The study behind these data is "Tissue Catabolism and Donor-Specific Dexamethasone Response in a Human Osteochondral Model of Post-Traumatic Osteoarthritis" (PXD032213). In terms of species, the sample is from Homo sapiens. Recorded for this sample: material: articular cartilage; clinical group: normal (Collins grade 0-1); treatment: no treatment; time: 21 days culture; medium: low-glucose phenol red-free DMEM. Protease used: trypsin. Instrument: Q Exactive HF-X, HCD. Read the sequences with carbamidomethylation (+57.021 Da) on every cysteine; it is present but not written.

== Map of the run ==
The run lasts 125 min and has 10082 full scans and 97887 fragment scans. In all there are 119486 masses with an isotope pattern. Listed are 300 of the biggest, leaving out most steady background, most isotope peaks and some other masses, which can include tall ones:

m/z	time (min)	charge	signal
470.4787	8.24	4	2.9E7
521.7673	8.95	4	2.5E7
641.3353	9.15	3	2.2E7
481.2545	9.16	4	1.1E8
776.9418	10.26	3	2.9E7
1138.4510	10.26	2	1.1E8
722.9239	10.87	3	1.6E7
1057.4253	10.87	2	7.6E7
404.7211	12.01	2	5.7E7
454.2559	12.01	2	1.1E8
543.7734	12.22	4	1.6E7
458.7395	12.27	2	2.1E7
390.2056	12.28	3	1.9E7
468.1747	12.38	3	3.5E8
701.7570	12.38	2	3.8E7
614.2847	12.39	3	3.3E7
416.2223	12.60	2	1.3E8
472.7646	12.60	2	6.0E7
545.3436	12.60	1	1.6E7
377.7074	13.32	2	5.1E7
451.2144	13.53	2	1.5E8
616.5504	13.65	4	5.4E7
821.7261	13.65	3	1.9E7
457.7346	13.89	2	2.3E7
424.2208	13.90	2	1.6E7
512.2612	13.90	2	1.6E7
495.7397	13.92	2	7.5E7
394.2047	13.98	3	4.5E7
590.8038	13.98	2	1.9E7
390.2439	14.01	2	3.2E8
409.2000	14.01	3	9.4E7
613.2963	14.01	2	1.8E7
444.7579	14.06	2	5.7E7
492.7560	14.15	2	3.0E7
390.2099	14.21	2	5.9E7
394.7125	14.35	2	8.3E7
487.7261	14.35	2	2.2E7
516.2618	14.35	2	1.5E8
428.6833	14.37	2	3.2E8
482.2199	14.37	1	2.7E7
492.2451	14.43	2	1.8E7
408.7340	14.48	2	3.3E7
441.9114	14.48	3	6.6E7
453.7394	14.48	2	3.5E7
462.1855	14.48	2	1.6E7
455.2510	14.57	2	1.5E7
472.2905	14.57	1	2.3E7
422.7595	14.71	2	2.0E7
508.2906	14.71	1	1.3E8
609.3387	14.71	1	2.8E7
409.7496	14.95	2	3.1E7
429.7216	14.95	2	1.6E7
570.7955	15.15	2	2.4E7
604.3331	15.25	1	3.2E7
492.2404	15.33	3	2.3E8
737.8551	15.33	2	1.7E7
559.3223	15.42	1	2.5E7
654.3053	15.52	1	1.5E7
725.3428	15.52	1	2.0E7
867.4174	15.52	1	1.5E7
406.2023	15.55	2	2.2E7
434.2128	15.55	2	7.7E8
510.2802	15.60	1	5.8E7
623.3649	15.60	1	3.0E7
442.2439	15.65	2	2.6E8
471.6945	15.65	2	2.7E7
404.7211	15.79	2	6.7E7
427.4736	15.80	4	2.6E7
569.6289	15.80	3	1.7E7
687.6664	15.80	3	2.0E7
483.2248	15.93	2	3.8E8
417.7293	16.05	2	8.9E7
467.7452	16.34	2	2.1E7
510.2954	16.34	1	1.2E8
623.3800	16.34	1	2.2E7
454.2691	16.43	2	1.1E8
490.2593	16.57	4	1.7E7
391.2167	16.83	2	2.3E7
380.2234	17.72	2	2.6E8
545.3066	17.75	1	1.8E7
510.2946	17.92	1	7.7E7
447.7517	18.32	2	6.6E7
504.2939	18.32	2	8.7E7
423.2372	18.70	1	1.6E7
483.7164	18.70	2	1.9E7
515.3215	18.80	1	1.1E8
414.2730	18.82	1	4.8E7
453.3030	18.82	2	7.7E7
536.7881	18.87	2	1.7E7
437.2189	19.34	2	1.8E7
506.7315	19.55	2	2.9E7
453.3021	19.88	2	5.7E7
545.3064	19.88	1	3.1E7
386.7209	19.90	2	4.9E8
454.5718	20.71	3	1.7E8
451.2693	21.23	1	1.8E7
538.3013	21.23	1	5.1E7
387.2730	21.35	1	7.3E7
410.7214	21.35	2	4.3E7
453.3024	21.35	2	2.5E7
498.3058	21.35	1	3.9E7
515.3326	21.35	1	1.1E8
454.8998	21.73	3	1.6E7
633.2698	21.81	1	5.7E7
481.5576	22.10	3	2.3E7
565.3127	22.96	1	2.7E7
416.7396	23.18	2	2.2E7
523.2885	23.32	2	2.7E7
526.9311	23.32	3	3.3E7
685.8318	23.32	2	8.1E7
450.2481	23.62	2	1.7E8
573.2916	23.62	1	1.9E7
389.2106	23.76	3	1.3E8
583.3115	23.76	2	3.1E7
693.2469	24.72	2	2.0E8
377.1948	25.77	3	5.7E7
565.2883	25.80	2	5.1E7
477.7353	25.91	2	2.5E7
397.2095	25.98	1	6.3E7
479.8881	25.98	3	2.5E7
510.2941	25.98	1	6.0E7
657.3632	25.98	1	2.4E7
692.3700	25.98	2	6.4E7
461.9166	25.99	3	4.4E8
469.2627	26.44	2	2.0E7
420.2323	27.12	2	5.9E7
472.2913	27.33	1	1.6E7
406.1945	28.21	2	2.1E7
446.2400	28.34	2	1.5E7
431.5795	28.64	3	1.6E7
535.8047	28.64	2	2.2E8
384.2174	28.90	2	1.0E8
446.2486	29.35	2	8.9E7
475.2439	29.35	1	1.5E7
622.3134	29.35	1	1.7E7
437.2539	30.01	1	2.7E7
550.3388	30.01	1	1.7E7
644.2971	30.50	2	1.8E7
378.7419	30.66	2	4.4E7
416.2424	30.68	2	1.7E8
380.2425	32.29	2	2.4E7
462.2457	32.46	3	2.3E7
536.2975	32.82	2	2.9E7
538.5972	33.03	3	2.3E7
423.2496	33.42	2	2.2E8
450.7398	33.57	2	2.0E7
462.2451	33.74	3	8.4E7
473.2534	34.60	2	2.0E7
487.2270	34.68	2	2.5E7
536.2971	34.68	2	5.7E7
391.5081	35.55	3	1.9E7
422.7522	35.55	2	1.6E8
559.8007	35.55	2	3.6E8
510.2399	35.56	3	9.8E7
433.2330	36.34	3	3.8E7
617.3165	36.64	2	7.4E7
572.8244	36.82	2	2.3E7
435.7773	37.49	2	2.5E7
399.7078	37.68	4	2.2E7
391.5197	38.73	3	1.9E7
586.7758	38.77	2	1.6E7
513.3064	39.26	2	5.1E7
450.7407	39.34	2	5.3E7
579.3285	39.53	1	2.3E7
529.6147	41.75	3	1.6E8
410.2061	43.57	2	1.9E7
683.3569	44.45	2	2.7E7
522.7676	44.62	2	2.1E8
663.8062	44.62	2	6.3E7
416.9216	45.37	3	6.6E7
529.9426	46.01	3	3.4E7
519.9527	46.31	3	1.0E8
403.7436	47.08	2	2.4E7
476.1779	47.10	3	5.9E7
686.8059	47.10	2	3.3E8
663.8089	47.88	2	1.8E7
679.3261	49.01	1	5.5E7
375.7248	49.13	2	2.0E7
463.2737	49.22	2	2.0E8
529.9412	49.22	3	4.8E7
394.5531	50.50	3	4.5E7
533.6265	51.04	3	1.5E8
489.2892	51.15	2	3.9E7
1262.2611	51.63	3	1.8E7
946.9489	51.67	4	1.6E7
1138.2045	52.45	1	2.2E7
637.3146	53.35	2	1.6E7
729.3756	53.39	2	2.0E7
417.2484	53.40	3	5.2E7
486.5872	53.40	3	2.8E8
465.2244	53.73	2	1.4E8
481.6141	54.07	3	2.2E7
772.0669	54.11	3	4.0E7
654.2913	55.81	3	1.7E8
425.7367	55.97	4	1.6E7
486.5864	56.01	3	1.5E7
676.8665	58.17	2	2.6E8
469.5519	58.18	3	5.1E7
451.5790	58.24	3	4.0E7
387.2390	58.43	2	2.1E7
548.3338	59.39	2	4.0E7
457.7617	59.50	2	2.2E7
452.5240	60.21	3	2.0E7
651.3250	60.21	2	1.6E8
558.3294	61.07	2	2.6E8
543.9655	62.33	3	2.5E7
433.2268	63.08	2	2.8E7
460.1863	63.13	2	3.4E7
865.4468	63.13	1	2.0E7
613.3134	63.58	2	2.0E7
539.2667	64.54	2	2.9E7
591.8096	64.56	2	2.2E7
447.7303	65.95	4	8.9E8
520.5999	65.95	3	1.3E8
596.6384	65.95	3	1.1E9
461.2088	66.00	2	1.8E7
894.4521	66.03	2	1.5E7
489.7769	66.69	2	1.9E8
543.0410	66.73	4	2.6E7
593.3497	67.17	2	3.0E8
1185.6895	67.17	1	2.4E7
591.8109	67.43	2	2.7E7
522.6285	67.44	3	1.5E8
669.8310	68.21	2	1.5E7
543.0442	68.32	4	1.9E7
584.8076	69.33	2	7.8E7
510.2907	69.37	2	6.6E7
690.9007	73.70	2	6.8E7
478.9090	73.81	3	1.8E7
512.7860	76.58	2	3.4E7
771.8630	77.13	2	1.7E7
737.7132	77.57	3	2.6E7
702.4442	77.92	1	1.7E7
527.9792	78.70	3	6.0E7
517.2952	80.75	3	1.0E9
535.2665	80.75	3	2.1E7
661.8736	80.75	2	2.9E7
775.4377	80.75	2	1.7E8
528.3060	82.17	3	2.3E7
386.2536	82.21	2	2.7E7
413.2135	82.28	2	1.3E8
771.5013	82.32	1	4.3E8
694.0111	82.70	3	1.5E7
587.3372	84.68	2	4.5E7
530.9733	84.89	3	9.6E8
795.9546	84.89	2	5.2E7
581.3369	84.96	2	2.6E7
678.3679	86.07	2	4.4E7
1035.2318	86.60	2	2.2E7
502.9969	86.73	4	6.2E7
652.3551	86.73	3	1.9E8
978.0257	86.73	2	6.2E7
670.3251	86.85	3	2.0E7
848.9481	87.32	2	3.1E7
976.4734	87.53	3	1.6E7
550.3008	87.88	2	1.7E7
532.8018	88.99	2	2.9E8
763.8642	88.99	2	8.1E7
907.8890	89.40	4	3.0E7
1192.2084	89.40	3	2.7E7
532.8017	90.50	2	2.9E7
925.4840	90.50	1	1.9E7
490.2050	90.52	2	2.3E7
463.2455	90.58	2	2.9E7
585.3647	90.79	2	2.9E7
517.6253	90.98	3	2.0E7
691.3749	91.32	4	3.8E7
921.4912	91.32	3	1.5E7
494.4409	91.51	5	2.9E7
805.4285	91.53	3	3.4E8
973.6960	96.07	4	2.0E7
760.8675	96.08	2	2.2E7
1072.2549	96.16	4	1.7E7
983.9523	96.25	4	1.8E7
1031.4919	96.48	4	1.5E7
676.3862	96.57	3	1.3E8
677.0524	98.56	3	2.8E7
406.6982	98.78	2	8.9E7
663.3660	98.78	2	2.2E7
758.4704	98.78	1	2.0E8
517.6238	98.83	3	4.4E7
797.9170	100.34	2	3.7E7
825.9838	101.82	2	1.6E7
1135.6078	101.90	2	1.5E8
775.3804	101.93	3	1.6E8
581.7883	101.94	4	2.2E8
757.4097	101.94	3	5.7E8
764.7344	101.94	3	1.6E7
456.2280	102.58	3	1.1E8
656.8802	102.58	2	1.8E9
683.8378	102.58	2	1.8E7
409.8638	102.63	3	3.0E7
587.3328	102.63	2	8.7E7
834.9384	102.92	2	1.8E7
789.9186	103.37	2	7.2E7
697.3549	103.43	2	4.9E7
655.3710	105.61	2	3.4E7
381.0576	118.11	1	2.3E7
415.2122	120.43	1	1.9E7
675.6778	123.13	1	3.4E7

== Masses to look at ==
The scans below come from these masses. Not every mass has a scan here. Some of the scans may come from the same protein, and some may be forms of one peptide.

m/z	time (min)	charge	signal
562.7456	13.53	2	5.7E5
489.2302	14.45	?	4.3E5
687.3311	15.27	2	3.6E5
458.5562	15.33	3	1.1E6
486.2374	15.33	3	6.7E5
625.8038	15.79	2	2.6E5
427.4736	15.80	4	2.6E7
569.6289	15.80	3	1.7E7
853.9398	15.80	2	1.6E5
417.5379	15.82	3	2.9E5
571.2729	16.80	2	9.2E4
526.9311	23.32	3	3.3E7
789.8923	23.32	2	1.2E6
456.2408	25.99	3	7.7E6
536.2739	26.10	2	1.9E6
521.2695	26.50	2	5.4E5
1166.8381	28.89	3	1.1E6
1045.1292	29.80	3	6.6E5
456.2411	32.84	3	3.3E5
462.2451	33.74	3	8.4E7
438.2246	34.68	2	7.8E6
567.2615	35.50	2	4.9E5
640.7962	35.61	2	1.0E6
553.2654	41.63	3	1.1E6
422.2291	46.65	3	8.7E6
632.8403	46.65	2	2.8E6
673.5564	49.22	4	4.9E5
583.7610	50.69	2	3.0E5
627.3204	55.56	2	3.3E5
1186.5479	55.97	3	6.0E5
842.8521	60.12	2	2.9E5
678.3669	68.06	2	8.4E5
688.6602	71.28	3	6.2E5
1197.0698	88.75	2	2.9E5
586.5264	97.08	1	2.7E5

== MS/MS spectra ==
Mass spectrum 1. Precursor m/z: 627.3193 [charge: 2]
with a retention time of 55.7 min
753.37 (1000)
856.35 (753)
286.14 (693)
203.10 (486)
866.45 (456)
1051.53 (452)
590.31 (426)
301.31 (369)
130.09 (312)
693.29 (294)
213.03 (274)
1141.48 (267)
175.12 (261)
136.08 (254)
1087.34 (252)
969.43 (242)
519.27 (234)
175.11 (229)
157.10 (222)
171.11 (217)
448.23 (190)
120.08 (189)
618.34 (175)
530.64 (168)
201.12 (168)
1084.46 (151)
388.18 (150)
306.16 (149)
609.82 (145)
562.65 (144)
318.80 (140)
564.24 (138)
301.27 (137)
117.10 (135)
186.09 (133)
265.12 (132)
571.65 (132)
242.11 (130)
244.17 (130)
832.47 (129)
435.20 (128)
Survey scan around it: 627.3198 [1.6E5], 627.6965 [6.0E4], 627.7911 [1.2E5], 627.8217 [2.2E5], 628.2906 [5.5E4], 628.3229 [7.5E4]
Assignment: TTGQLYAAWSR - 99%
Source protein: Aggrecan core protein (ACAN, P16112)
Peak identities:
- 175.12: y1+
- 448.23: y3+
- 519.27: y4+
- 590.31: y5+
- 753.37: y6+
- 866.45: y7+
- 1051.53: y9+
- 203.10: b2+
- 388.18: b4+
- 242.11: b3-H2O+
- 175.11: a2+
- 136.08: Imm-Y

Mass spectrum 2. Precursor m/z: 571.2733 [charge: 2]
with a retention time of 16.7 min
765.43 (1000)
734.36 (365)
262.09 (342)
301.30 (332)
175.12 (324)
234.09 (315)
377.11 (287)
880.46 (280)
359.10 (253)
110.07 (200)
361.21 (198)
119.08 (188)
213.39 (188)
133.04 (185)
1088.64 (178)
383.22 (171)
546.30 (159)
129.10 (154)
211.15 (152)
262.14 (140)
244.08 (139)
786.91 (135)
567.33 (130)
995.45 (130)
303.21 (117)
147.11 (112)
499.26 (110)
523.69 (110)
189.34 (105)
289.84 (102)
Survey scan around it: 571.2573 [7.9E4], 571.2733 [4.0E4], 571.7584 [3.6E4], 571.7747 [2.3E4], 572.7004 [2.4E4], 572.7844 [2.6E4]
Assignment: CTDPTTYKR - 99%
Source protein: Aggrecan core protein (ACAN, P16112)
Peak identities:
- 175.12: y1+
- 303.21: y2+
- 567.33: y4+
- 765.43: y6+
- 383.22: y6++
- 880.46: y7+
- 262.09: b2+
- 377.11: b3+
- 244.08: b2-H2O+
- 359.10: b3-H2O+
- 133.04: a1+
- 234.09: a2+

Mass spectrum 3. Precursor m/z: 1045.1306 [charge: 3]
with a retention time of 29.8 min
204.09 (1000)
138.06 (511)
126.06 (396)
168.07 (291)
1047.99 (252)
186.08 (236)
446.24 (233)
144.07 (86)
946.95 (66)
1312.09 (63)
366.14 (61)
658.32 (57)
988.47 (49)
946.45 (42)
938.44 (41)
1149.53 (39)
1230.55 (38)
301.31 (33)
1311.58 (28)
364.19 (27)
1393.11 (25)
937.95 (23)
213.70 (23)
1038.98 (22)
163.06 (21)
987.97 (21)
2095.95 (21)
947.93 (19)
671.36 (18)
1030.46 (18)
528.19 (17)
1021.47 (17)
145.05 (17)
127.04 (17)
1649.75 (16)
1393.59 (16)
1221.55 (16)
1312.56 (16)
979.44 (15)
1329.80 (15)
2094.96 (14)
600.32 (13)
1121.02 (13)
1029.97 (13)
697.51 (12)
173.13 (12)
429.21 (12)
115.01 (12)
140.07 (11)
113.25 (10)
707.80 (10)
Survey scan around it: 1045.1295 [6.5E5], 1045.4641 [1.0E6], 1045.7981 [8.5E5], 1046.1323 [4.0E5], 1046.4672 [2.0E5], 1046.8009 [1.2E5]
Assignment: TVYVHANQTGYPDPSSR plus an N-glycan near 1241 Da; its composition is open - 90%
Source protein: Aggrecan core protein (ACAN, P16112)
Peak identities:
- 446.24: y4+
- 658.32: y6+
- 979.44: y9+
- 1221.55: y11+
- 364.19: b3+
- 600.32: b5+
- 671.36: b6+
- 429.21: y4-NH3+
- 173.13: a2+
- 138.06: oxonium HexNAc fragment
- 144.07: oxonium HexNAc fragment
- 168.07: oxonium HexNAc-2H2O
- 186.08: oxonium HexNAc-H2O
- 204.09: oxonium HexNAc
- 366.14: oxonium HexHexNAc
- 528.19: oxonium Hex2HexNAc
- 946.45: Y0++
- 1047.99: Y1++
- 1121.02: Y1+Fuc++
- 1149.53: Y2++
- 1230.55: Y3++
- 1311.58: Y4++
- 2094.96: Y1+
- 946.95: Y0++ M+1
- 1312.09: Y4++ M+1

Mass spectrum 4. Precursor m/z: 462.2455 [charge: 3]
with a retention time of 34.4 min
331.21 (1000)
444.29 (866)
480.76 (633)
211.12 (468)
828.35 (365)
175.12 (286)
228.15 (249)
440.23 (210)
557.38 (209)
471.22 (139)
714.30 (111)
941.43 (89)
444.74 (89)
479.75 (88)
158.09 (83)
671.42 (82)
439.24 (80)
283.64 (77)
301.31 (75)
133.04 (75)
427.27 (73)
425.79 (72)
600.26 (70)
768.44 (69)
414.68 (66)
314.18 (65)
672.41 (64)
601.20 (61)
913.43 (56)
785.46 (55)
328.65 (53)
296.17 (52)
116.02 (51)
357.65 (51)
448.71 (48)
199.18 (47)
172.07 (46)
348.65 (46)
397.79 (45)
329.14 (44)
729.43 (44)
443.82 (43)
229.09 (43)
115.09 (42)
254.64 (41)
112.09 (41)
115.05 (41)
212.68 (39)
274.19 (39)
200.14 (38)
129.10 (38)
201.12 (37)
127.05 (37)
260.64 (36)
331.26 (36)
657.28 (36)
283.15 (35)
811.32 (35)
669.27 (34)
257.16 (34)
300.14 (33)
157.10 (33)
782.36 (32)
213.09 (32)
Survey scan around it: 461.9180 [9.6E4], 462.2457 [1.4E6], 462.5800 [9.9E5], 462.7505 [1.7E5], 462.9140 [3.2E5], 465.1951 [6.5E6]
Assignment: ARPN[+0.9840]CGGNLLGVR - 98%
Source protein: Aggrecan core protein (ACAN, P16112)
Peak identities:
- 175.12: y1+
- 274.19: y2+
- 331.21: y3+
- 444.29: y4+
- 557.38: y5+
- 671.42: y6+
- 785.46: y8+
- 228.15: b2+
- 440.23: b4+
- 600.26: b5+
- 657.28: b6+
- 329.14: b6++
- 714.30: b7+
- 357.65: b7++
- 828.35: b8+
- 414.68: b8++
- 941.43: b9+
- 471.22: b9++
- 158.09: y1-NH3+
- 257.16: y2-NH3+
- 314.18: y3-NH3+
- 427.27: y4-NH3+
- 768.44: y8-NH3+
- 211.12: b2-NH3+
- 348.65: b7-H2O++
- 811.32: b8-NH3+
- 913.43: a9+
- 115.05: internal GG
- 129.10: internal GV-CO
- 157.10: internal GV
- 172.07: internal GN
- 213.09: internal PN[+0.9840]
- 229.09: internal GGN
- 601.20: internal PN[+0.9840]CGGN
- 112.09: Imm-R-NH3
- 133.04: Imm-C(cam)

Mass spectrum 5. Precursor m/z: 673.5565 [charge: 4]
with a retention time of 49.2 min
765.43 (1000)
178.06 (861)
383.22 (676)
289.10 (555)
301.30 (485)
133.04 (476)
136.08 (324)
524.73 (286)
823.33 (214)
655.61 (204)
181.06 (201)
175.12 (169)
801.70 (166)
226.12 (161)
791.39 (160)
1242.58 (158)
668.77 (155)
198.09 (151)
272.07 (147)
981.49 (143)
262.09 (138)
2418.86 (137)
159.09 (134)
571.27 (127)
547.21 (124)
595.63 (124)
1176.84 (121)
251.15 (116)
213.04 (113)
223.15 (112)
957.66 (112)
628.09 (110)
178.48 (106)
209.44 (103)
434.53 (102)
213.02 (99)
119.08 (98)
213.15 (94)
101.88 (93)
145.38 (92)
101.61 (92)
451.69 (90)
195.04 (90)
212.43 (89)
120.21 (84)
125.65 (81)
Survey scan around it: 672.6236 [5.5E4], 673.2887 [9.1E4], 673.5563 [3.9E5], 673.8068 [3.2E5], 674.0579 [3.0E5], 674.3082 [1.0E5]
Compared with scan 2, this peptide measures about 1549.66 Da heavier. Recurring here: that scan's y1+, y6+ and y6++.
Assignment: CQPSGHWEEPQITCTDPTTYKR - 90%
Source protein: Aggrecan core protein (ACAN, P16112)
Peak identities:
- 175.12: y1+
- 765.43: y6+
- 383.22: y6++
- 981.49: y8+
- 571.27: y9++
- 1242.58: y10+
- 801.70: y20+++
- 289.10: b2+
- 668.77: b11++
- 272.07: b2-NH3+
- 547.21: b9-H2O++
- 133.04: a1+
- 226.12: internal QP
- 262.09: internal TC
- 136.08: Imm-Y
- 159.09: Imm-W

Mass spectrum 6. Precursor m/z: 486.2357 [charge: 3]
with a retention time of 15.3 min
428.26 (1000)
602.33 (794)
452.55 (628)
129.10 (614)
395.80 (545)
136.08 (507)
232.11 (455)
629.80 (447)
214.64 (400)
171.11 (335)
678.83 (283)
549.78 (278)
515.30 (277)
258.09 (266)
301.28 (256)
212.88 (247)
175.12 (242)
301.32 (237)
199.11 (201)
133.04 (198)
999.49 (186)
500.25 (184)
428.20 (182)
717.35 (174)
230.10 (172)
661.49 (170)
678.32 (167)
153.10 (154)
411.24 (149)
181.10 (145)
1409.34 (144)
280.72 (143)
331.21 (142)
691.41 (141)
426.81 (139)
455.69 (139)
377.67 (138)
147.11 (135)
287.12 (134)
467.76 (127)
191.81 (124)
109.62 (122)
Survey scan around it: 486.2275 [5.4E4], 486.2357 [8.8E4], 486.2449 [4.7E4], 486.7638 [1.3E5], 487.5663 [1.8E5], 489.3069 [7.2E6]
Assignment: TPCVGD[-18.0106]KDSSPGVR - 85%
Source protein: Aggrecan core protein (ACAN, P16112)
Peak identities:
- 175.12: y1+
- 331.21: y3+
- 428.26: y4+
- 214.64: y4++
- 515.30: y5+
- 602.33: y6+
- 717.35: y7+
- 999.49: y10+
- 500.25: y10++
- 549.78: y11++
- 629.80: y12++
- 678.32: y13++
- 452.55: y13+++
- 199.11: b2+
- 411.24: y4-NH3+
- 181.10: b2-H2O+
- 171.11: a2+
- 258.09: internal PC
- 133.04: Imm-C(cam)

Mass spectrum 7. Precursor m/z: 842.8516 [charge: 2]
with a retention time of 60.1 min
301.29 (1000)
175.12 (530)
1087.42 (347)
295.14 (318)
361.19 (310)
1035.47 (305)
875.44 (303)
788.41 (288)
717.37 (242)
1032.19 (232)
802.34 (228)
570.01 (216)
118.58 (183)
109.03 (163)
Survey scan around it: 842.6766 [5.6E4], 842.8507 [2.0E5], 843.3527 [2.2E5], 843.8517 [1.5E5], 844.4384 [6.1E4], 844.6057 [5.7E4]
Assignment: QAGM[+15.9949]DMCSAGWLADR - 50% or QAGMDM[+15.9949]CSAGWLADR - 40%
Same sequence; the site is what is uncertain.
Source protein: Aggrecan core protein (ACAN, P16112)
Peak identities for the first candidate:
- 175.12: y1+
- 361.19: y3+
- 717.37: y6+
- 788.41: y7+
- 875.44: y8+
- 1035.47: y9+

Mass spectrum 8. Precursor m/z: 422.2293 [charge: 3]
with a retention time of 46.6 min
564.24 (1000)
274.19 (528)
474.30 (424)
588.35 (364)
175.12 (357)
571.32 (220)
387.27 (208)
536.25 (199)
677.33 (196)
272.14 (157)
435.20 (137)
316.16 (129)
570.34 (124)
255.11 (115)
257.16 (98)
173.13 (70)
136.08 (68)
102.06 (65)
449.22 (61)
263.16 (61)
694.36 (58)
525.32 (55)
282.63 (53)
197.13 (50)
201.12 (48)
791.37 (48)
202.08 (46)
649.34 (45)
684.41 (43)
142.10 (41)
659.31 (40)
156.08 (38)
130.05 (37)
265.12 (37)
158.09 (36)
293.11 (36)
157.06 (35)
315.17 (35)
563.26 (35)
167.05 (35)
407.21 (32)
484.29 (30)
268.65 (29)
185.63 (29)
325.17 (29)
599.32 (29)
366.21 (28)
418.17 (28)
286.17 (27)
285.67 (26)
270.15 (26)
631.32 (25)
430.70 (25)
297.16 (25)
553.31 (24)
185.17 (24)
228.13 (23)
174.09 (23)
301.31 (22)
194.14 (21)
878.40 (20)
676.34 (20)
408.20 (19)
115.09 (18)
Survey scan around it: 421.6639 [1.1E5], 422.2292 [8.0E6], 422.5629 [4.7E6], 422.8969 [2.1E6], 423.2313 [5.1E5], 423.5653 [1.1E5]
Assignment: DRYEINSLVR - 99%
Source protein: Aggrecan core protein (ACAN, P16112)
Peak identities:
- 175.12: y1+
- 274.19: y2+
- 387.27: y3+
- 194.14: y3++
- 474.30: y4+
- 588.35: y5+
- 272.14: b2+
- 435.20: b3+
- 564.24: b4+
- 282.63: b4++
- 677.33: b5+
- 791.37: b6+
- 878.40: b7+
- 158.09: y1-NH3+
- 257.16: y2-NH3+
- 185.63: y3-NH3++
- 570.34: y5-H2O+
- 571.32: y5-NH3+
- 285.67: y5-H2O++
- 286.17: y5-NH3++
- 684.41: y6-NH3+
- 255.11: b2-NH3+
- 418.17: b3-NH3+
- 659.31: b5-H2O+
- 430.70: b7-H2O++
- 407.21: a3+
- 536.25: a4+
- 649.34: a5+
- 173.13: internal SL-CO
- 174.09: internal NS-CO
- 201.12: internal SL
- 202.08: internal NS
- 228.13: internal IN
- 265.12: internal YE-CO
- 293.11: internal YE
- 297.16: internal INS-H2O
- 315.17: internal INS
- 449.22: internal RYE
- 102.06: Imm-E
- 136.08: Imm-Y

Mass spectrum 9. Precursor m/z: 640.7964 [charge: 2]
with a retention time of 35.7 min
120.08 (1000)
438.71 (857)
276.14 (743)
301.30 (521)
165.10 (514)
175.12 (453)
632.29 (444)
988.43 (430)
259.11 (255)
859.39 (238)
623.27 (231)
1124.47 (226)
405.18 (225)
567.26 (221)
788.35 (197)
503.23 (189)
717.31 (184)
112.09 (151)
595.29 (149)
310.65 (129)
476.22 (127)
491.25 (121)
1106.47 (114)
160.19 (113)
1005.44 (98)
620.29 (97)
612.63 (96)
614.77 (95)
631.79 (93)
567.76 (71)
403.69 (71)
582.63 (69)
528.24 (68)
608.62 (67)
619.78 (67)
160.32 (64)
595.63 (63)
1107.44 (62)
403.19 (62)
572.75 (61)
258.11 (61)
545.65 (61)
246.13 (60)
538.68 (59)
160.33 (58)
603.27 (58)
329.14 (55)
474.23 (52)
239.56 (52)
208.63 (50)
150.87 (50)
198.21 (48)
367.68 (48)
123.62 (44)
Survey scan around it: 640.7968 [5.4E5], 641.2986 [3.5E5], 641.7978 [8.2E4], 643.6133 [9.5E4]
Assignment: FQEAANECRR - 99%
Source protein: Aggrecan core protein (ACAN, P16112)
Peak identities:
- 175.12: y1+
- 491.25: y3+
- 620.29: y4+
- 367.68: y5++
- 403.19: y6++
- 438.71: y7++
- 1005.44: y8+
- 503.23: y8++
- 567.26: y9++
- 276.14: b2+
- 405.18: b3+
- 476.22: b4+
- 1106.47: b9+
- 474.23: y3-NH3+
- 603.27: y4-NH3+
- 717.31: y5-NH3+
- 788.35: y6-NH3+
- 859.39: y7-NH3+
- 988.43: y8-NH3+
- 259.11: b2-NH3+
- 631.79: precursor-H2O++
- 632.29: precursor-NH3++
- 258.11: internal QE
- 329.14: internal QEA
- 112.09: Imm-R-NH3
- 120.08: Imm-F

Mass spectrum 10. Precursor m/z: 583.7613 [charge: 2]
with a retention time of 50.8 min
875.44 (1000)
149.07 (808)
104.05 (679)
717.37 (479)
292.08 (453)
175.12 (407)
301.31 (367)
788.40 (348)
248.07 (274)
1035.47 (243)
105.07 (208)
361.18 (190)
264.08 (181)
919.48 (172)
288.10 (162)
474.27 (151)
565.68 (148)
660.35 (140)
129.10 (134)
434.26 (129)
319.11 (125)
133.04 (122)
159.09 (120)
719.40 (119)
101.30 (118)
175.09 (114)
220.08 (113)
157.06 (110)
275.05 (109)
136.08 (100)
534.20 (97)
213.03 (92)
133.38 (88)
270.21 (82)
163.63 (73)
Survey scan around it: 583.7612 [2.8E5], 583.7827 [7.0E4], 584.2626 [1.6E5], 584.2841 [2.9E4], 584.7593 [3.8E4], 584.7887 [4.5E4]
Assignment: MCSAGWLADR - 99%
Source protein: Aggrecan core protein (ACAN, P16112)
Peak identities:
- 175.12: y1+
- 361.18: y3+
- 474.27: y4+
- 660.35: y5+
- 717.37: y6+
- 788.40: y7+
- 875.44: y8+
- 1035.47: y9+
- 292.08: b2+
- 264.08: a2+
- 220.08: internal CS-CO
- 248.07: internal CS
- 319.11: internal CSA
- 104.05: Imm-M
- 133.04: Imm-C(cam)
- 159.09: Imm-W

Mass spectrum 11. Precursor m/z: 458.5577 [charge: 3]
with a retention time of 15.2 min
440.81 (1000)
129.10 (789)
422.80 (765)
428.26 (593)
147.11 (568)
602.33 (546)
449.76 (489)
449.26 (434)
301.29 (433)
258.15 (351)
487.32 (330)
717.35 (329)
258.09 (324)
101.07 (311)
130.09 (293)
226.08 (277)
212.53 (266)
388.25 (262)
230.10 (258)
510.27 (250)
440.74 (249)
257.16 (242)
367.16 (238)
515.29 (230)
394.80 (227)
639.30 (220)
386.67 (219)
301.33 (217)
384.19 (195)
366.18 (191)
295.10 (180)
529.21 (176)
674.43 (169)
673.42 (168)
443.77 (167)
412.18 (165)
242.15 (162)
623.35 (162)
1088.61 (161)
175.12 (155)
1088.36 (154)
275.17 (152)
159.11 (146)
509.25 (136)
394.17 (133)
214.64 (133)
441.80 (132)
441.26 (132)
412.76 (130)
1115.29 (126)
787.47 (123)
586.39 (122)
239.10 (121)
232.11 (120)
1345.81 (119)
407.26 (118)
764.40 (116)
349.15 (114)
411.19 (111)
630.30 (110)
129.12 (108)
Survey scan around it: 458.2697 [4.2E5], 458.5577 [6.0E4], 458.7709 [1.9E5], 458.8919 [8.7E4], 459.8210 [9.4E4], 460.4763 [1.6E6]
Relative to scan 6, this peptide measures about 83.03 Da lighter. The two peak together, so the shorter may have broken off the longer in the ion source. Shared peaks include scan 6's y1+, y4+, y4++, y5+, y6+ and y7+.
Assignment: PCVGDKDSSPGVR - 99%
Source protein: Aggrecan core protein (ACAN, P16112)
Peak identities:
- 175.12: y1+
- 428.26: y4+
- 214.64: y4++
- 515.29: y5+
- 258.15: y5++
- 602.33: y6+
- 717.35: y7+
- 509.25: y10++
- 258.09: b2+
- 529.21: b5+
- 386.67: b7++
- 257.16: y2-NH3+
- 630.30: y12-NH3++
- 639.30: b6-H2O+
- 230.10: a2+

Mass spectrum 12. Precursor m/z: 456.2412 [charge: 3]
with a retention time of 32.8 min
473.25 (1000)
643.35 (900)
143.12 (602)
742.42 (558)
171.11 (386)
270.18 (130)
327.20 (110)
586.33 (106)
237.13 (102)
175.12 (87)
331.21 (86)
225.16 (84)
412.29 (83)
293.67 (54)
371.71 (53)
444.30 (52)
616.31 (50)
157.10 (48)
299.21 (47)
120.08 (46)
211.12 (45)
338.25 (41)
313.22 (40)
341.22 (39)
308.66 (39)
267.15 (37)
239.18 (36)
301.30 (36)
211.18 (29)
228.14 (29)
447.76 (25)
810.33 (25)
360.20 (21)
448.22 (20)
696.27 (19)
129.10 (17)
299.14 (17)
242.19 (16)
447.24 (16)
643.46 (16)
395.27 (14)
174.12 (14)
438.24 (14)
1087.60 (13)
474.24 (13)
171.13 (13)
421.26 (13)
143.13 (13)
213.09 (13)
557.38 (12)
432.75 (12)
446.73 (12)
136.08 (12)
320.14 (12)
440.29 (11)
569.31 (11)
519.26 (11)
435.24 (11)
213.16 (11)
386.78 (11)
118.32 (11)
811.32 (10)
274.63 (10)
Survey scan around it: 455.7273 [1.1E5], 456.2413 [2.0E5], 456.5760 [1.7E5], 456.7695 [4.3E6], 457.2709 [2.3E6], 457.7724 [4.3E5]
Relative to scan 4, this peptide measures about 18.01 Da lighter. Shared peaks include that scan's b2+, y1+, y3+, y4+ and y5+. Shifted by that mass, divided by the ion's charge: scan 4's b6++ to 320.14, b7+ to 696.27, b8+ to 810.33.
Assignment: ARPN[-17.0265]CGGNLLGVR - 65% or ARPNCGGN[-17.0265]LLGVR - 5%
Same sequence; the site is what is uncertain.
Source protein: Aggrecan core protein (ACAN, P16112), if the peptide is right
Peak identities for the first candidate:
- 175.12: y1+
- 331.21: y3+
- 444.30: y4+
- 557.38: y5+
- 473.25: y9++
- 228.14: b2+
- 320.14: b6++
- 696.27: b7+
- 810.33: b8+
- 211.12: b2-NH3+
- 270.18: internal LGV
- 341.22: internal NLL

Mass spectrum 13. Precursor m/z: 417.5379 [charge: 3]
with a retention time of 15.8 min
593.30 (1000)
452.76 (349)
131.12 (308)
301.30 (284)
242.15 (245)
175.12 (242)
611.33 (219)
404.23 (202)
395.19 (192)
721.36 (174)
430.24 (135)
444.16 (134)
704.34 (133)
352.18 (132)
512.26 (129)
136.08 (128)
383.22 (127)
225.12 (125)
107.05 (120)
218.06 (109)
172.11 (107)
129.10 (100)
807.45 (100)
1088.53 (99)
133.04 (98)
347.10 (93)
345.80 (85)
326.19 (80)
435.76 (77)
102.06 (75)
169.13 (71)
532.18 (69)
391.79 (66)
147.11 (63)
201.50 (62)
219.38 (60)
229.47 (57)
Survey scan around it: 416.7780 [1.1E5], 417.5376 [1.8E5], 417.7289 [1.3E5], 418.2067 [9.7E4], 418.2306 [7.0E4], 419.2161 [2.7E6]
Assignment: CGEPPVVEHAR - 99%
Source protein: Aggrecan core protein (ACAN, P16112)
Peak identities:
- 175.12: y1+
- 383.22: y3+
- 512.26: y4+
- 611.33: y5+
- 807.45: y7+
- 404.23: y7++
- 452.76: y8++
- 218.06: b2+
- 347.10: b3+
- 444.16: b4+
- 133.04: a1+
- 102.06: Imm-E

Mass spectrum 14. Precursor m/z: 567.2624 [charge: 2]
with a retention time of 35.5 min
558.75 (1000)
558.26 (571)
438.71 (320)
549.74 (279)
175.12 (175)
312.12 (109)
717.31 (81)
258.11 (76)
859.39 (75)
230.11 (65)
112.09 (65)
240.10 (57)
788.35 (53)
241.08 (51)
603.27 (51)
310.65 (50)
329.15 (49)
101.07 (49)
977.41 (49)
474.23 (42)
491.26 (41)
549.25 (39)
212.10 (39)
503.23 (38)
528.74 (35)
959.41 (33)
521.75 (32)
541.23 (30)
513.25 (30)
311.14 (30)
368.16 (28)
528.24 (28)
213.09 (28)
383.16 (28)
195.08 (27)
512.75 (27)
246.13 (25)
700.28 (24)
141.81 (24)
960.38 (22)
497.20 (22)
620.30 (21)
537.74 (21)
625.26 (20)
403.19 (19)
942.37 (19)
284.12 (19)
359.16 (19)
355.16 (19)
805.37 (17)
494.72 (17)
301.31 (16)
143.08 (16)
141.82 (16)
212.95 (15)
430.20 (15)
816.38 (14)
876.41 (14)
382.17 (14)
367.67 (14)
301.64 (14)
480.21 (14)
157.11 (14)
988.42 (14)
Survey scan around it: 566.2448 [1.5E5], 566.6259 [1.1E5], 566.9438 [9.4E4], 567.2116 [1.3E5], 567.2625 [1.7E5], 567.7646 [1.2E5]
Relative to scan 9, this peptide measures about 147.07 Da lighter. The peaks in common include that scan's y1+, y3+, y4+, y5++, y6++, y7++ and y8++. Moved by the same mass: that scan's b3+ to 258.11 (b2+ here), b4+ to 329.15 (b3+ here), b9+ to 959.41 (b8+ here).
Assignment: QEAANECRR - 99%
Source protein: Aggrecan core protein (ACAN, P16112)
Peak identities:
- 175.12: y1+
- 491.26: y3+
- 620.30: y4+
- 310.65: y4++
- 367.67: y5++
- 805.37: y6+
- 403.19: y6++
- 876.41: y7+
- 438.71: y7++
- 503.23: y8++
- 258.11: b2+
- 329.15: b3+
- 959.41: b8+
- 480.21: b8++
- 157.11: y1-H2O+
- 474.23: y3-NH3+
- 603.27: y4-NH3+
- 301.64: y4-H2O++
- 717.31: y5-NH3+
- 359.16: y5-NH3++
- 788.35: y6-NH3+
- 859.39: y7-NH3+
- 430.20: y7-NH3++
- 988.42: y8-NH3+
- 494.72: y8-NH3++
- 240.10: b2-H2O+
- 241.08: b2-NH3+
- 311.14: b3-H2O+
- 312.12: b3-NH3+
- 382.17: b4-H2O+
- 383.16: b4-NH3+
- 497.20: b5-NH3+
- 625.26: b6-H2O+
- 942.37: b8-NH3+
- 101.07: a1+
- 230.11: a2+
- 558.26: precursor-H2O++
- 558.75: precursor-NH3++
- 143.08: internal AA
- 112.09: Imm-R-NH3

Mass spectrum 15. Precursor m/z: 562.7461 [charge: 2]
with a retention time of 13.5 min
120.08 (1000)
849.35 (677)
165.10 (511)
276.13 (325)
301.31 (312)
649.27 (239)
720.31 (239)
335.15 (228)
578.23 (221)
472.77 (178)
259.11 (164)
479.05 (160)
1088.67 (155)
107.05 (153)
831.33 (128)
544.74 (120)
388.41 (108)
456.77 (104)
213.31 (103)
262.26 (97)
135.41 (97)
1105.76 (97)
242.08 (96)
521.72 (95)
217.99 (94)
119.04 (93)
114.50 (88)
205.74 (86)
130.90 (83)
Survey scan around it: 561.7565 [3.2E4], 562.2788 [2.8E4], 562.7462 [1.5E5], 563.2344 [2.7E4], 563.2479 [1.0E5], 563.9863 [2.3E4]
Compared with scan 9, this peptide measures about 156.10 Da lighter. The peaks in common include that scan's b2+. Shifted by that mass: scan 9's y3+ to 335.15 (y2+ here), y8+ to 849.35 (y7+ here).
Assignment: FQEAANECR - 99%
Source protein: Aggrecan core protein (ACAN, P16112)
Peak identities:
- 335.15: y2+
- 578.23: y4+
- 649.27: y5+
- 720.31: y6+
- 849.35: y7+
- 276.13: b2+
- 831.33: y7-H2O+
- 259.11: b2-NH3+
- 120.08: Imm-F

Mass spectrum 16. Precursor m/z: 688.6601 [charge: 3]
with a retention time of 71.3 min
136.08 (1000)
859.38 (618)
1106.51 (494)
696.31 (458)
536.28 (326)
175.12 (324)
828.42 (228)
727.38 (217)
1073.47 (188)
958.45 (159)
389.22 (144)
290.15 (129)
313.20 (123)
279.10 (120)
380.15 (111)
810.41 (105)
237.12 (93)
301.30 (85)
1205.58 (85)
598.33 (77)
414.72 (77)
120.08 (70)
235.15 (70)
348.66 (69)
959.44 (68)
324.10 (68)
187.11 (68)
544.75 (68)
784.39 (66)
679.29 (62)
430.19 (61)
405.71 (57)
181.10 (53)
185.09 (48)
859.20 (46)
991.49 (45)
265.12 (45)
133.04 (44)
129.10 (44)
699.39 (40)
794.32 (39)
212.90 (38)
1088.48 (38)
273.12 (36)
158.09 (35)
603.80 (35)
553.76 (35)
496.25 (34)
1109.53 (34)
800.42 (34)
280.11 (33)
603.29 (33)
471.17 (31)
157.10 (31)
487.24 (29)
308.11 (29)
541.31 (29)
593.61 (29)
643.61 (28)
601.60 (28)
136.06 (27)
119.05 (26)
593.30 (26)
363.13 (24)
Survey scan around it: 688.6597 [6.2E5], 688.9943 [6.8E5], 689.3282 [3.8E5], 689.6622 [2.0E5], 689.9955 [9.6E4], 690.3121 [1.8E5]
Assignment: GVRPSTETYDVYCFVDR - 99%
Source protein: Aggrecan core protein (ACAN, P16112)
Peak identities:
- 175.12: y1+
- 290.15: y2+
- 389.22: y3+
- 536.28: y4+
- 696.31: y5+
- 348.66: y5++
- 859.38: y6+
- 430.19: y6++
- 958.45: y7+
- 1073.47: y8+
- 157.10: b2+
- 313.20: b3+
- 598.33: b6+
- 727.38: b7+
- 828.42: b8+
- 414.72: b8++
- 991.49: b9+
- 496.25: b9++
- 1106.51: b10+
- 553.76: b10++
- 1205.58: b11+
- 603.29: b11++
- 158.09: y1-NH3+
- 273.12: y2-NH3+
- 679.29: y5-NH3+
- 810.41: b8-H2O+
- 405.71: b8-H2O++
- 487.24: b9-H2O++
- 544.75: b10-H2O++
- 129.10: a2+
- 699.39: a7+
- 800.42: a8+
- 185.09: internal PS
- 237.12: internal TY-CO
- 265.12: internal TY
- 279.10: internal YD
- 280.11: internal CF-CO
- 308.11: internal CF
- 324.10: internal YC
- 380.15: internal TYD
- 471.17: internal YCF
- 120.08: Imm-F
- 133.04: Imm-C(cam)
- 136.08: Imm-Y
- 603.80: b11++ M+1

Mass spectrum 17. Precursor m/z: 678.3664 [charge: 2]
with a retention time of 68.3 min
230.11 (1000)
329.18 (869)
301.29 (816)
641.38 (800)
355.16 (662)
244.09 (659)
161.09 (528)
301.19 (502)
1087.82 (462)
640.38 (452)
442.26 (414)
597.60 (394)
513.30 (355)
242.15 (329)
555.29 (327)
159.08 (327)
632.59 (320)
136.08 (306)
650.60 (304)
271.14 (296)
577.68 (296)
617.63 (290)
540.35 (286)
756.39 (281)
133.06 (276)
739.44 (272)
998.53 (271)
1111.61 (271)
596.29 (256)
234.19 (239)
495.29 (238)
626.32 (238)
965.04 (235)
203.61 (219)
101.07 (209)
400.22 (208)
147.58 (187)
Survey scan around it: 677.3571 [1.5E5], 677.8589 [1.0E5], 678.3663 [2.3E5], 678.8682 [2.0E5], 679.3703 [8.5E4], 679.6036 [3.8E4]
Assignment: TGAVIASPEQLQAA - 99%
Source protein: Aggrecan core protein (ACAN, P16112)
Peak identities:
- 161.09: y2+
- 756.39: y7+
- 159.08: b2+
- 230.11: b3+
- 329.18: b4+
- 442.26: b5+
- 513.30: b6+
- 271.14: y3-H2O+
- 301.19: a4+
- 355.16: internal PEQ
- 101.07: Imm-Q

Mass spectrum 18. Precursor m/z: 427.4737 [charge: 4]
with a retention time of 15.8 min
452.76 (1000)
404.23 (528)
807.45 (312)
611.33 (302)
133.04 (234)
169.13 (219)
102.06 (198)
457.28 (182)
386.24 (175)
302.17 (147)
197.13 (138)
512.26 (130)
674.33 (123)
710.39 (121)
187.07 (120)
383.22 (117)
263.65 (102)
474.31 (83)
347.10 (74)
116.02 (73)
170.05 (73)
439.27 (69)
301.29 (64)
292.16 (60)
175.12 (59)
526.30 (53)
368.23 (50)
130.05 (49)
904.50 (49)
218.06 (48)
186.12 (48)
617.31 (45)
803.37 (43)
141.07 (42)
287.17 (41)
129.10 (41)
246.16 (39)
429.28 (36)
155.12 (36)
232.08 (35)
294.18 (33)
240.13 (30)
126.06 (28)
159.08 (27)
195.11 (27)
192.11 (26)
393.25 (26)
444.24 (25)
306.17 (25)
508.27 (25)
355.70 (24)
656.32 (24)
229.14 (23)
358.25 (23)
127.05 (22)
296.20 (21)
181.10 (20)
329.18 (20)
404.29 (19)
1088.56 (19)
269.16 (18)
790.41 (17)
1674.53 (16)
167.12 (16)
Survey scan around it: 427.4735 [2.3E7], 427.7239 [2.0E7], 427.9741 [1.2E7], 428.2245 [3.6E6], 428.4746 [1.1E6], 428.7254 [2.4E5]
Against scan 13, this peptide measures about 456.27 Da heavier. The two peak together, so the shorter may have broken off the longer in the ion source. The peaks in common include scan 13's y1+, y3+, y4+, y5+, y7+, y7++ and y8++. Shifted by that mass: that scan's b2+ to 674.33 (b7+ here), b3+ to 803.37 (b8+ here).
Assignment: KGTVACGEPPVVEHAR - 99%
Source protein: Aggrecan core protein (ACAN, P16112)
Peak identities:
- 175.12: y1+
- 246.16: y2+
- 383.22: y3+
- 192.11: y3++
- 512.26: y4+
- 611.33: y5+
- 306.17: y5++
- 710.39: y6+
- 355.70: y6++
- 807.45: y7+
- 404.23: y7++
- 904.50: y8+
- 452.76: y8++
- 302.17: y8+++
- 186.12: b2+
- 287.17: b3+
- 386.24: b4+
- 457.28: b5+
- 229.14: b5++
- 617.31: b6+
- 674.33: b7+
- 803.37: b8+
- 444.24: y8-NH3++
- 508.27: y9-H2O++
- 269.16: b3-H2O+
- 368.23: b4-H2O+
- 439.27: b5-H2O+
- 656.32: b7-H2O+
- 358.25: a4+
- 429.28: a5+
- 141.07: internal GT-H2O
- 159.08: internal GT
- 167.12: internal PP-CO
- 169.13: internal PV-CO
- 187.07: internal GE
- 195.11: internal PP
- 197.13: internal PV
- 218.06: internal CG
- 232.08: internal AC
- 294.18: internal PPV
- 296.20: internal PVV
- 329.18: internal GTVA
- 347.10: internal CGE
- 393.25: internal PPVV
- 102.06: Imm-E
- 133.04: Imm-C(cam)

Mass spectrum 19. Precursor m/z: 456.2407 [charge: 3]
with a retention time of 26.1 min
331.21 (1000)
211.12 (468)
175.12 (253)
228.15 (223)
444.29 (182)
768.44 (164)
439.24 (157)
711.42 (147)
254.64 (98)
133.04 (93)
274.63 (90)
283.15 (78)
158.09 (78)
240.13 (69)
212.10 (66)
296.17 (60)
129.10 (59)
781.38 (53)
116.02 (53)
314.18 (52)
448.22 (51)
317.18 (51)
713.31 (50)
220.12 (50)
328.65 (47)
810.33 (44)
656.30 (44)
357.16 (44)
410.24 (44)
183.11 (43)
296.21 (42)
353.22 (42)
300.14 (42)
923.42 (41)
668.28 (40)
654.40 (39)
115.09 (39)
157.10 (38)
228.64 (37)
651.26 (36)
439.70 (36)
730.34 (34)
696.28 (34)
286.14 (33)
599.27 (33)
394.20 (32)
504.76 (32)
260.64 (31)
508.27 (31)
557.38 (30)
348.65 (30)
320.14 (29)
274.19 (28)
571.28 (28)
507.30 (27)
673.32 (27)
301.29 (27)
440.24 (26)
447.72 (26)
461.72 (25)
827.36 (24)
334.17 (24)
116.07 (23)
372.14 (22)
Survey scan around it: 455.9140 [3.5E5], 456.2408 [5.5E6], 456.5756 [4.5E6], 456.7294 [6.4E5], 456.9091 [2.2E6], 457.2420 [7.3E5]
Relative to scan 4, the neutral mass is about 18.01 Da lighter. The peaks in common include scan 4's b2+, y1+, y2+, y3+, y4+ and y5+. Shifted by that mass: that scan's b8+ to 810.33, b9+ to 923.42.
Assignment: ARPNCGGN[-17.0265]LLGVR - 75%
Source protein: Aggrecan core protein (ACAN, P16112), if the peptide is right
Peak identities:
- 175.12: y1+
- 274.19: y2+
- 331.21: y3+
- 444.29: y4+
- 557.38: y5+
- 654.40: y6+
- 711.42: y7+
- 768.44: y8+
- 228.15: b2+
- 439.24: b4+
- 220.12: b4++
- 599.27: b5+
- 300.14: b5++
- 656.30: b6+
- 328.65: b6++
- 713.31: b7+
- 357.16: b7++
- 810.33: b8+
- 923.42: b9+
- 158.09: y1-NH3+
- 314.18: y3-NH3+
- 211.12: b2-NH3+
- 320.14: b6-NH3++
- 696.28: b7-NH3+
- 348.65: b7-NH3++
- 571.28: a5+
- 129.10: internal GV-CO
- 157.10: internal GV
- 212.10: internal PN
- 372.14: internal PNC
- 133.04: Imm-C(cam)

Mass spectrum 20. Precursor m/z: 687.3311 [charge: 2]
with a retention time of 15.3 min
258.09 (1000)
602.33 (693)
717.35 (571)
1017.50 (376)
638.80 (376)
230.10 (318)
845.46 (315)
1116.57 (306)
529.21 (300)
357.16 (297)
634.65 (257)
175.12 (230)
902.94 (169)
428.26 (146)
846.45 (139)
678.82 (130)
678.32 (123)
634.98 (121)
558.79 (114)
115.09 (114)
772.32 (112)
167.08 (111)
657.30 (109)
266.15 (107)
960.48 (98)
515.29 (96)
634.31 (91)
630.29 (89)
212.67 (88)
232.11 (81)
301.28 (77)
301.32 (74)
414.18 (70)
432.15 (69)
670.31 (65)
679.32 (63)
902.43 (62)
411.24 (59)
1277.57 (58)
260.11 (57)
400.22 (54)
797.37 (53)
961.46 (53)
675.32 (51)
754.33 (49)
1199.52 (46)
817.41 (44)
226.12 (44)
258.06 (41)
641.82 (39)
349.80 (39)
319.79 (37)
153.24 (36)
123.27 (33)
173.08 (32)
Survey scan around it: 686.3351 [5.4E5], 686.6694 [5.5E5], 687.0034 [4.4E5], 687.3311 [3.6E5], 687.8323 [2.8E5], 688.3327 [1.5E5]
The same neutral mass as scan 11, in a different charge state and at about the same time. The peaks in common include that scan's b2+, b5+, y1+, y4+, y5+, y6+ and y7+.
Assignment: PCVGDKDSSPGVR - 99%
Source protein: Aggrecan core protein (ACAN, P16112)
Peak identities:
- 175.12: y1+
- 428.26: y4+
- 515.29: y5+
- 602.33: y6+
- 717.35: y7+
- 845.46: y8+
- 960.48: y9+
- 1017.50: y10+
- 1116.57: y11+
- 558.79: y11++
- 638.80: y12++
- 258.09: b2+
- 357.16: b3+
- 414.18: b4+
- 529.21: b5+
- 657.30: b6+
- 772.32: b7+
- 411.24: y4-NH3+
- 630.29: y12-NH3++
- 230.10: a2+
- 678.32: precursor-H2O++
- 232.11: internal CV-CO
- 260.11: internal CV
- 400.22: internal VGDK
- 432.15: internal CVGD
- 678.82: precursor-H2O++ M+1

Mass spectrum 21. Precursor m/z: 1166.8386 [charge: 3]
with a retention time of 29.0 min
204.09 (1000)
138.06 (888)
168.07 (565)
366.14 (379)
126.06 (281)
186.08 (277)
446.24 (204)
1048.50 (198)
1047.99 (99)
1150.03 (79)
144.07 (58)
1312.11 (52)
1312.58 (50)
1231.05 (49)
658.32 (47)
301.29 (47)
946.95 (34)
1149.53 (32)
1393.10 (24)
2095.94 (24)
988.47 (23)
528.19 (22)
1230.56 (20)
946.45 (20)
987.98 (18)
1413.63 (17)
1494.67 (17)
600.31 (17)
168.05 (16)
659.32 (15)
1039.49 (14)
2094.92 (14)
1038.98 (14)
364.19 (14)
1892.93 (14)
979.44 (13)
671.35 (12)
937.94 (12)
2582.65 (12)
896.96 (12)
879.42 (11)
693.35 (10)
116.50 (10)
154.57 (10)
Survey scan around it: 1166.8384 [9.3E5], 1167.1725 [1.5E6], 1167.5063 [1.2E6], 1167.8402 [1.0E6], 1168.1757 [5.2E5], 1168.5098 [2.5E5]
Assignment: TVYVHANQTGYPDPSSR, glycosylated (about 1607 Da of glycan, composition uncertain) - 90%
Source protein: Aggrecan core protein (ACAN, P16112)
Peak identities:
- 446.24: y4+
- 658.32: y6+
- 979.44: y9+
- 364.19: b3+
- 600.31: b5+
- 671.35: b6+
- 138.06: oxonium HexNAc fragment
- 144.07: oxonium HexNAc fragment
- 168.07: oxonium HexNAc-2H2O
- 186.08: oxonium HexNAc-H2O
- 204.09: oxonium HexNAc
- 366.14: oxonium HexHexNAc
- 528.19: oxonium Hex2HexNAc
- 946.45: Y0++
- 1047.99: Y1++
- 1149.53: Y2++
- 1230.56: Y3++
- 946.95: Y0++ M+1
- 1048.50: Y1++ M+1
- 1150.03: Y2++ M+1
- 1231.05: Y3++ M+1

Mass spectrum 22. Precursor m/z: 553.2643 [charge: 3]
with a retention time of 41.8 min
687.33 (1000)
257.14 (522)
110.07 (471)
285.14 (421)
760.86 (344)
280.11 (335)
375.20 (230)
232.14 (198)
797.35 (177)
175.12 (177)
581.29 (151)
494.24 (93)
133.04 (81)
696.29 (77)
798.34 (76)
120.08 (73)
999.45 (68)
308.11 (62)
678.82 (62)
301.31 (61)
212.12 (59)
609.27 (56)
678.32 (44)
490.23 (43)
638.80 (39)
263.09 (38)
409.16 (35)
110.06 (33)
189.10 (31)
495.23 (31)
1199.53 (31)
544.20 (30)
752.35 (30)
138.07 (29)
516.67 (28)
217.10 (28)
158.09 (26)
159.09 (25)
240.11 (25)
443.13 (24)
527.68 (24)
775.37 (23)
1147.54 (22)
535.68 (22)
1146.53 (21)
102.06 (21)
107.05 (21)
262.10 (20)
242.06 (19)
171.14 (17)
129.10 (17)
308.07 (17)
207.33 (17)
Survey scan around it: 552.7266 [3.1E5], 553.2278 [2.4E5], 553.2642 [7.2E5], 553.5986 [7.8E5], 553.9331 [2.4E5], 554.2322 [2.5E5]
Assignment: HFPDRETWVDAER - 99%
Source protein: Aggrecan core protein (ACAN, P16112)
Peak identities:
- 175.12: y1+
- 375.20: y3+
- 490.23: y4+
- 775.37: y6+
- 581.29: y9++
- 638.80: y10++
- 687.33: y11++
- 760.86: y12++
- 285.14: b2+
- 158.09: y1-NH3+
- 678.32: y11-H2O++
- 678.82: y11-NH3++
- 752.35: y12-NH3++
- 257.14: a2+
- 102.06: Imm-E
- 110.07: Imm-H
- 120.08: Imm-F
- 159.09: Imm-W

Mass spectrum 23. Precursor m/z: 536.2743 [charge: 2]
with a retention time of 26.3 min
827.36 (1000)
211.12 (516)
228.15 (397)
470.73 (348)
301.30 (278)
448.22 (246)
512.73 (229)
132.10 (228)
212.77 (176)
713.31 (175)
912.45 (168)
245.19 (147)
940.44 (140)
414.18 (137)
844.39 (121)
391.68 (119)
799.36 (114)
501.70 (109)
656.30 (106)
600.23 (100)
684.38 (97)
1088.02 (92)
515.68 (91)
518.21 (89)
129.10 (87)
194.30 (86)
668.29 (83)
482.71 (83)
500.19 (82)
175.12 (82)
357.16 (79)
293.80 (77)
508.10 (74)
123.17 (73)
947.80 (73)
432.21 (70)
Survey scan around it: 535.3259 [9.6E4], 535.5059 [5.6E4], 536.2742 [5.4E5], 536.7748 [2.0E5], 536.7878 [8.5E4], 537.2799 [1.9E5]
Assignment: ARPNCGGNLL - 98%
Source protein: Aggrecan core protein (ACAN, P16112)
Peak identities:
- 132.10: y1+
- 245.19: y2+
- 844.39: y8+
- 228.15: b2+
- 656.30: b6+
- 713.31: b7+
- 357.16: b7++
- 827.36: b8+
- 414.18: b8++
- 940.44: b9+
- 470.73: b9++
- 211.12: b2-NH3+
- 799.36: a8+
- 912.45: a9+

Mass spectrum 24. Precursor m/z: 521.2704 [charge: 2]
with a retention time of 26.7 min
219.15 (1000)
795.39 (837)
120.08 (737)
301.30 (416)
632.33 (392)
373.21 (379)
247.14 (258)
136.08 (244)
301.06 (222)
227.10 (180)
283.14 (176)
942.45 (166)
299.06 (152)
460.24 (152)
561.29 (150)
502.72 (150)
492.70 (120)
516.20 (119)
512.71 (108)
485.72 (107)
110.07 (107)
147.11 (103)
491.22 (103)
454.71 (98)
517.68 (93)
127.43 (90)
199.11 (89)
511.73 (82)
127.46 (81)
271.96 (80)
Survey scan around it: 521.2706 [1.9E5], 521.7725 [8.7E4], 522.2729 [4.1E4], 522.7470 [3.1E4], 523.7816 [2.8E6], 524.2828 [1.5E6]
Assignment: VFYATSPEK - 99%
Source protein: Aggrecan core protein (ACAN, P16112)
Peak identities:
- 147.11: y1+
- 373.21: y3+
- 460.24: y4+
- 561.29: y5+
- 632.33: y6+
- 795.39: y7+
- 942.45: y8+
- 247.14: b2+
- 219.15: a2+
- 199.11: internal PE-CO
- 227.10: internal PE
- 120.08: Imm-F
- 136.08: Imm-Y

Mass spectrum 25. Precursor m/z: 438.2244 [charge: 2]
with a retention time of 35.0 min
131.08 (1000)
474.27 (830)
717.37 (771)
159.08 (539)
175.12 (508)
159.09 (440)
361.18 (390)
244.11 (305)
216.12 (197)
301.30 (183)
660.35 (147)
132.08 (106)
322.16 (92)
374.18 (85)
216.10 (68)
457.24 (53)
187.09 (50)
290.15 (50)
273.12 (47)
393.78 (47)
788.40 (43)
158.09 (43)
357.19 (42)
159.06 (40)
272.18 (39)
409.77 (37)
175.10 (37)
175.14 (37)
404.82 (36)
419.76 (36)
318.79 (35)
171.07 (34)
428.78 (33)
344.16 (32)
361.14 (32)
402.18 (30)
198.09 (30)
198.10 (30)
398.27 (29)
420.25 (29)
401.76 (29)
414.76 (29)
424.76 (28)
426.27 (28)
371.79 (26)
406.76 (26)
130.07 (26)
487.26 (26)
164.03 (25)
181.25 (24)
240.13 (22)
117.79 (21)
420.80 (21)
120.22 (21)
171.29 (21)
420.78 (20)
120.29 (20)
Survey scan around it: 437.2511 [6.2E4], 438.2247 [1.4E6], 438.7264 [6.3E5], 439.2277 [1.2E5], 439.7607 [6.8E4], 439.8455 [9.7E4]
Against scan 10, the neutral mass is about 291.07 Da lighter. Shared peaks include scan 10's y1+, y3+, y4+, y5+, y6+ and y7+.
Assignment: SAGWLADR - 99%
Source protein: Aggrecan core protein (ACAN, P16112)
Peak identities:
- 175.12: y1+
- 290.15: y2+
- 361.18: y3+
- 474.27: y4+
- 660.35: y5+
- 717.37: y6+
- 788.40: y7+
- 159.08: b2+
- 216.10: b3+
- 402.18: b4+
- 158.09: y1-NH3+
- 273.12: y2-NH3+
- 344.16: y3-NH3+
- 457.24: y4-NH3+
- 322.16: y5-NH3++
- 198.09: b3-H2O+
- 131.08: a2+
- 374.18: a4+
- 244.11: internal GW
- 357.19: internal GWL
- 159.09: Imm-W

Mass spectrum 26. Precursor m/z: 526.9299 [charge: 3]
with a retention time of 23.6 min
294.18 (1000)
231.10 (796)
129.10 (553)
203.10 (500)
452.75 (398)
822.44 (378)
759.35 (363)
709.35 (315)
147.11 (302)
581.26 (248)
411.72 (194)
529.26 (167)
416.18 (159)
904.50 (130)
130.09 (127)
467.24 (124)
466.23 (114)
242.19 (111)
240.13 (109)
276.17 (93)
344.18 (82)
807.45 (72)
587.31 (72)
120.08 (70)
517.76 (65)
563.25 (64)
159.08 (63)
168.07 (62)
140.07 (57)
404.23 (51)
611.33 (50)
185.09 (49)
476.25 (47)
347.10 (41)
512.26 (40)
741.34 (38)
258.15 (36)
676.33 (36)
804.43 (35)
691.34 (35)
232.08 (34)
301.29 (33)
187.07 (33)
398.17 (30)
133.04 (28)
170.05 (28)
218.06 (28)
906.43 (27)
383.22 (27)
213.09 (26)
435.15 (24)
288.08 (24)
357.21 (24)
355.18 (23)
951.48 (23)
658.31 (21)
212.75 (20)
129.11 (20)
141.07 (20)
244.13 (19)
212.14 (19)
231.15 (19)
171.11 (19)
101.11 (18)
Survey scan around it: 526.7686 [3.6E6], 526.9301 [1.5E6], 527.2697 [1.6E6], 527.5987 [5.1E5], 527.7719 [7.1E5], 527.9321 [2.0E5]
Compared with scan 18, this peptide measures about 128.10 Da lighter. Recurring here: scan 18's y3+, y4+, y5+, y7+, y7++, y8+ and y8++. Moved by the same mass: scan 18's b3+ to 159.08 (b2+ here), b4+ to 258.15 (b3+ here).
Assignment: GTVACGEPPVVEHAR - 90%
Source protein: Aggrecan core protein (ACAN, P16112)
Peak identities:
- 383.22: y3+
- 512.26: y4+
- 611.33: y5+
- 807.45: y7+
- 404.23: y7++
- 904.50: y8+
- 452.75: y8++
- 159.08: b2+
- 258.15: b3+
- 141.07: b2-H2O+
- 240.13: b3-H2O+
- 658.31: b13-H2O++
- 129.11: Imm-R
- 133.04: Imm-C(cam)

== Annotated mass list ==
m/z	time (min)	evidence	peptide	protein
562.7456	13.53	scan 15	FQEAANECR	ACAN
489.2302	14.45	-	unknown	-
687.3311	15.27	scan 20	PCVGDKDSSPGVR	ACAN
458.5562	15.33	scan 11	PCVGDKDSSPGVR	ACAN
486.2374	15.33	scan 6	TPCVGD[-18.0106]KDSSPGVR	ACAN
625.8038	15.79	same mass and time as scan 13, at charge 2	CGEPPVVEHAR	ACAN
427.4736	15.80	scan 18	KGTVACGEPPVVEHAR	ACAN
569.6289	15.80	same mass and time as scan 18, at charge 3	KGTVACGEPPVVEHAR	ACAN
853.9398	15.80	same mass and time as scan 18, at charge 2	KGTVACGEPPVVEHAR	ACAN
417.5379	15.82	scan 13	CGEPPVVEHAR	ACAN
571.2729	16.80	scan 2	CTDPTTYKR	ACAN
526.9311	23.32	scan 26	GTVACGEPPVVEHAR	ACAN
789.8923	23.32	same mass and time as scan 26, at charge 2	GTVACGEPPVVEHAR	ACAN
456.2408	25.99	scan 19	ARPNCGGN[-17.0265]LLGVR (uncertain)	ACAN, if the peptide is right
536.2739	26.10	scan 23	ARPNCGGNLL	ACAN
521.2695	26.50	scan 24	VFYATSPEK	ACAN
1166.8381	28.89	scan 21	TVYVHANQTGYPDPSSR plus an N-glycan near 1607 Da; its composition is open	ACAN
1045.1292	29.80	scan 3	TVYVHANQTGYPDPSSR carrying about 1241 Da of N-glycan of unsettled composition	ACAN
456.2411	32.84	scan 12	ARPN[-17.0265]CGGNLLGVR (uncertain)	ACAN, if the peptide is right
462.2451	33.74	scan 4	ARPN[+0.9840]CGGNLLGVR	ACAN
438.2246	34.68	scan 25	SAGWLADR	ACAN
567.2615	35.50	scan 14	QEAANECRR	ACAN
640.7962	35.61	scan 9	FQEAANECRR	ACAN
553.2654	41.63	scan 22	HFPDRETWVDAER	ACAN
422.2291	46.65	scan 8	DRYEINSLVR	ACAN
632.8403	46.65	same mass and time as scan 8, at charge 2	DRYEINSLVR	ACAN
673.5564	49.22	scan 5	CQPSGHWEEPQITCTDPTTYKR	ACAN
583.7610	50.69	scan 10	MCSAGWLADR	ACAN
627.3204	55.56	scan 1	TTGQLYAAWSR	ACAN
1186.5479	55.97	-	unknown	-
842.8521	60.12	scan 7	QAGM[+15.9949]DMCSAGWLADR (site uncertain)	ACAN
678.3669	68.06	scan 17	TGAVIASPEQLQAA	ACAN
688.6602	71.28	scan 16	GVRPSTETYDVYCFVDR	ACAN
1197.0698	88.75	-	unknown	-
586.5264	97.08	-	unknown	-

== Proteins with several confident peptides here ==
- Scans 1, 2, 3, 4, 5, 6, 7, 8, 9, 10, 11, 13, 14, 15, 16, 17, 18, 20, 21, 22, 23, 24, 25 and 26: 22 peptides of Aggrecan core protein (ACAN, P16112). These scans cover residues 255-263, 266-275, 291-305, 314-343, 503-516, 543-556, 559-575, 607-617, 2334-2346, 2442-2457, 2464-2473 and 2490-2511 of its 2530 residues. Scans 12 and 19 may belong here too.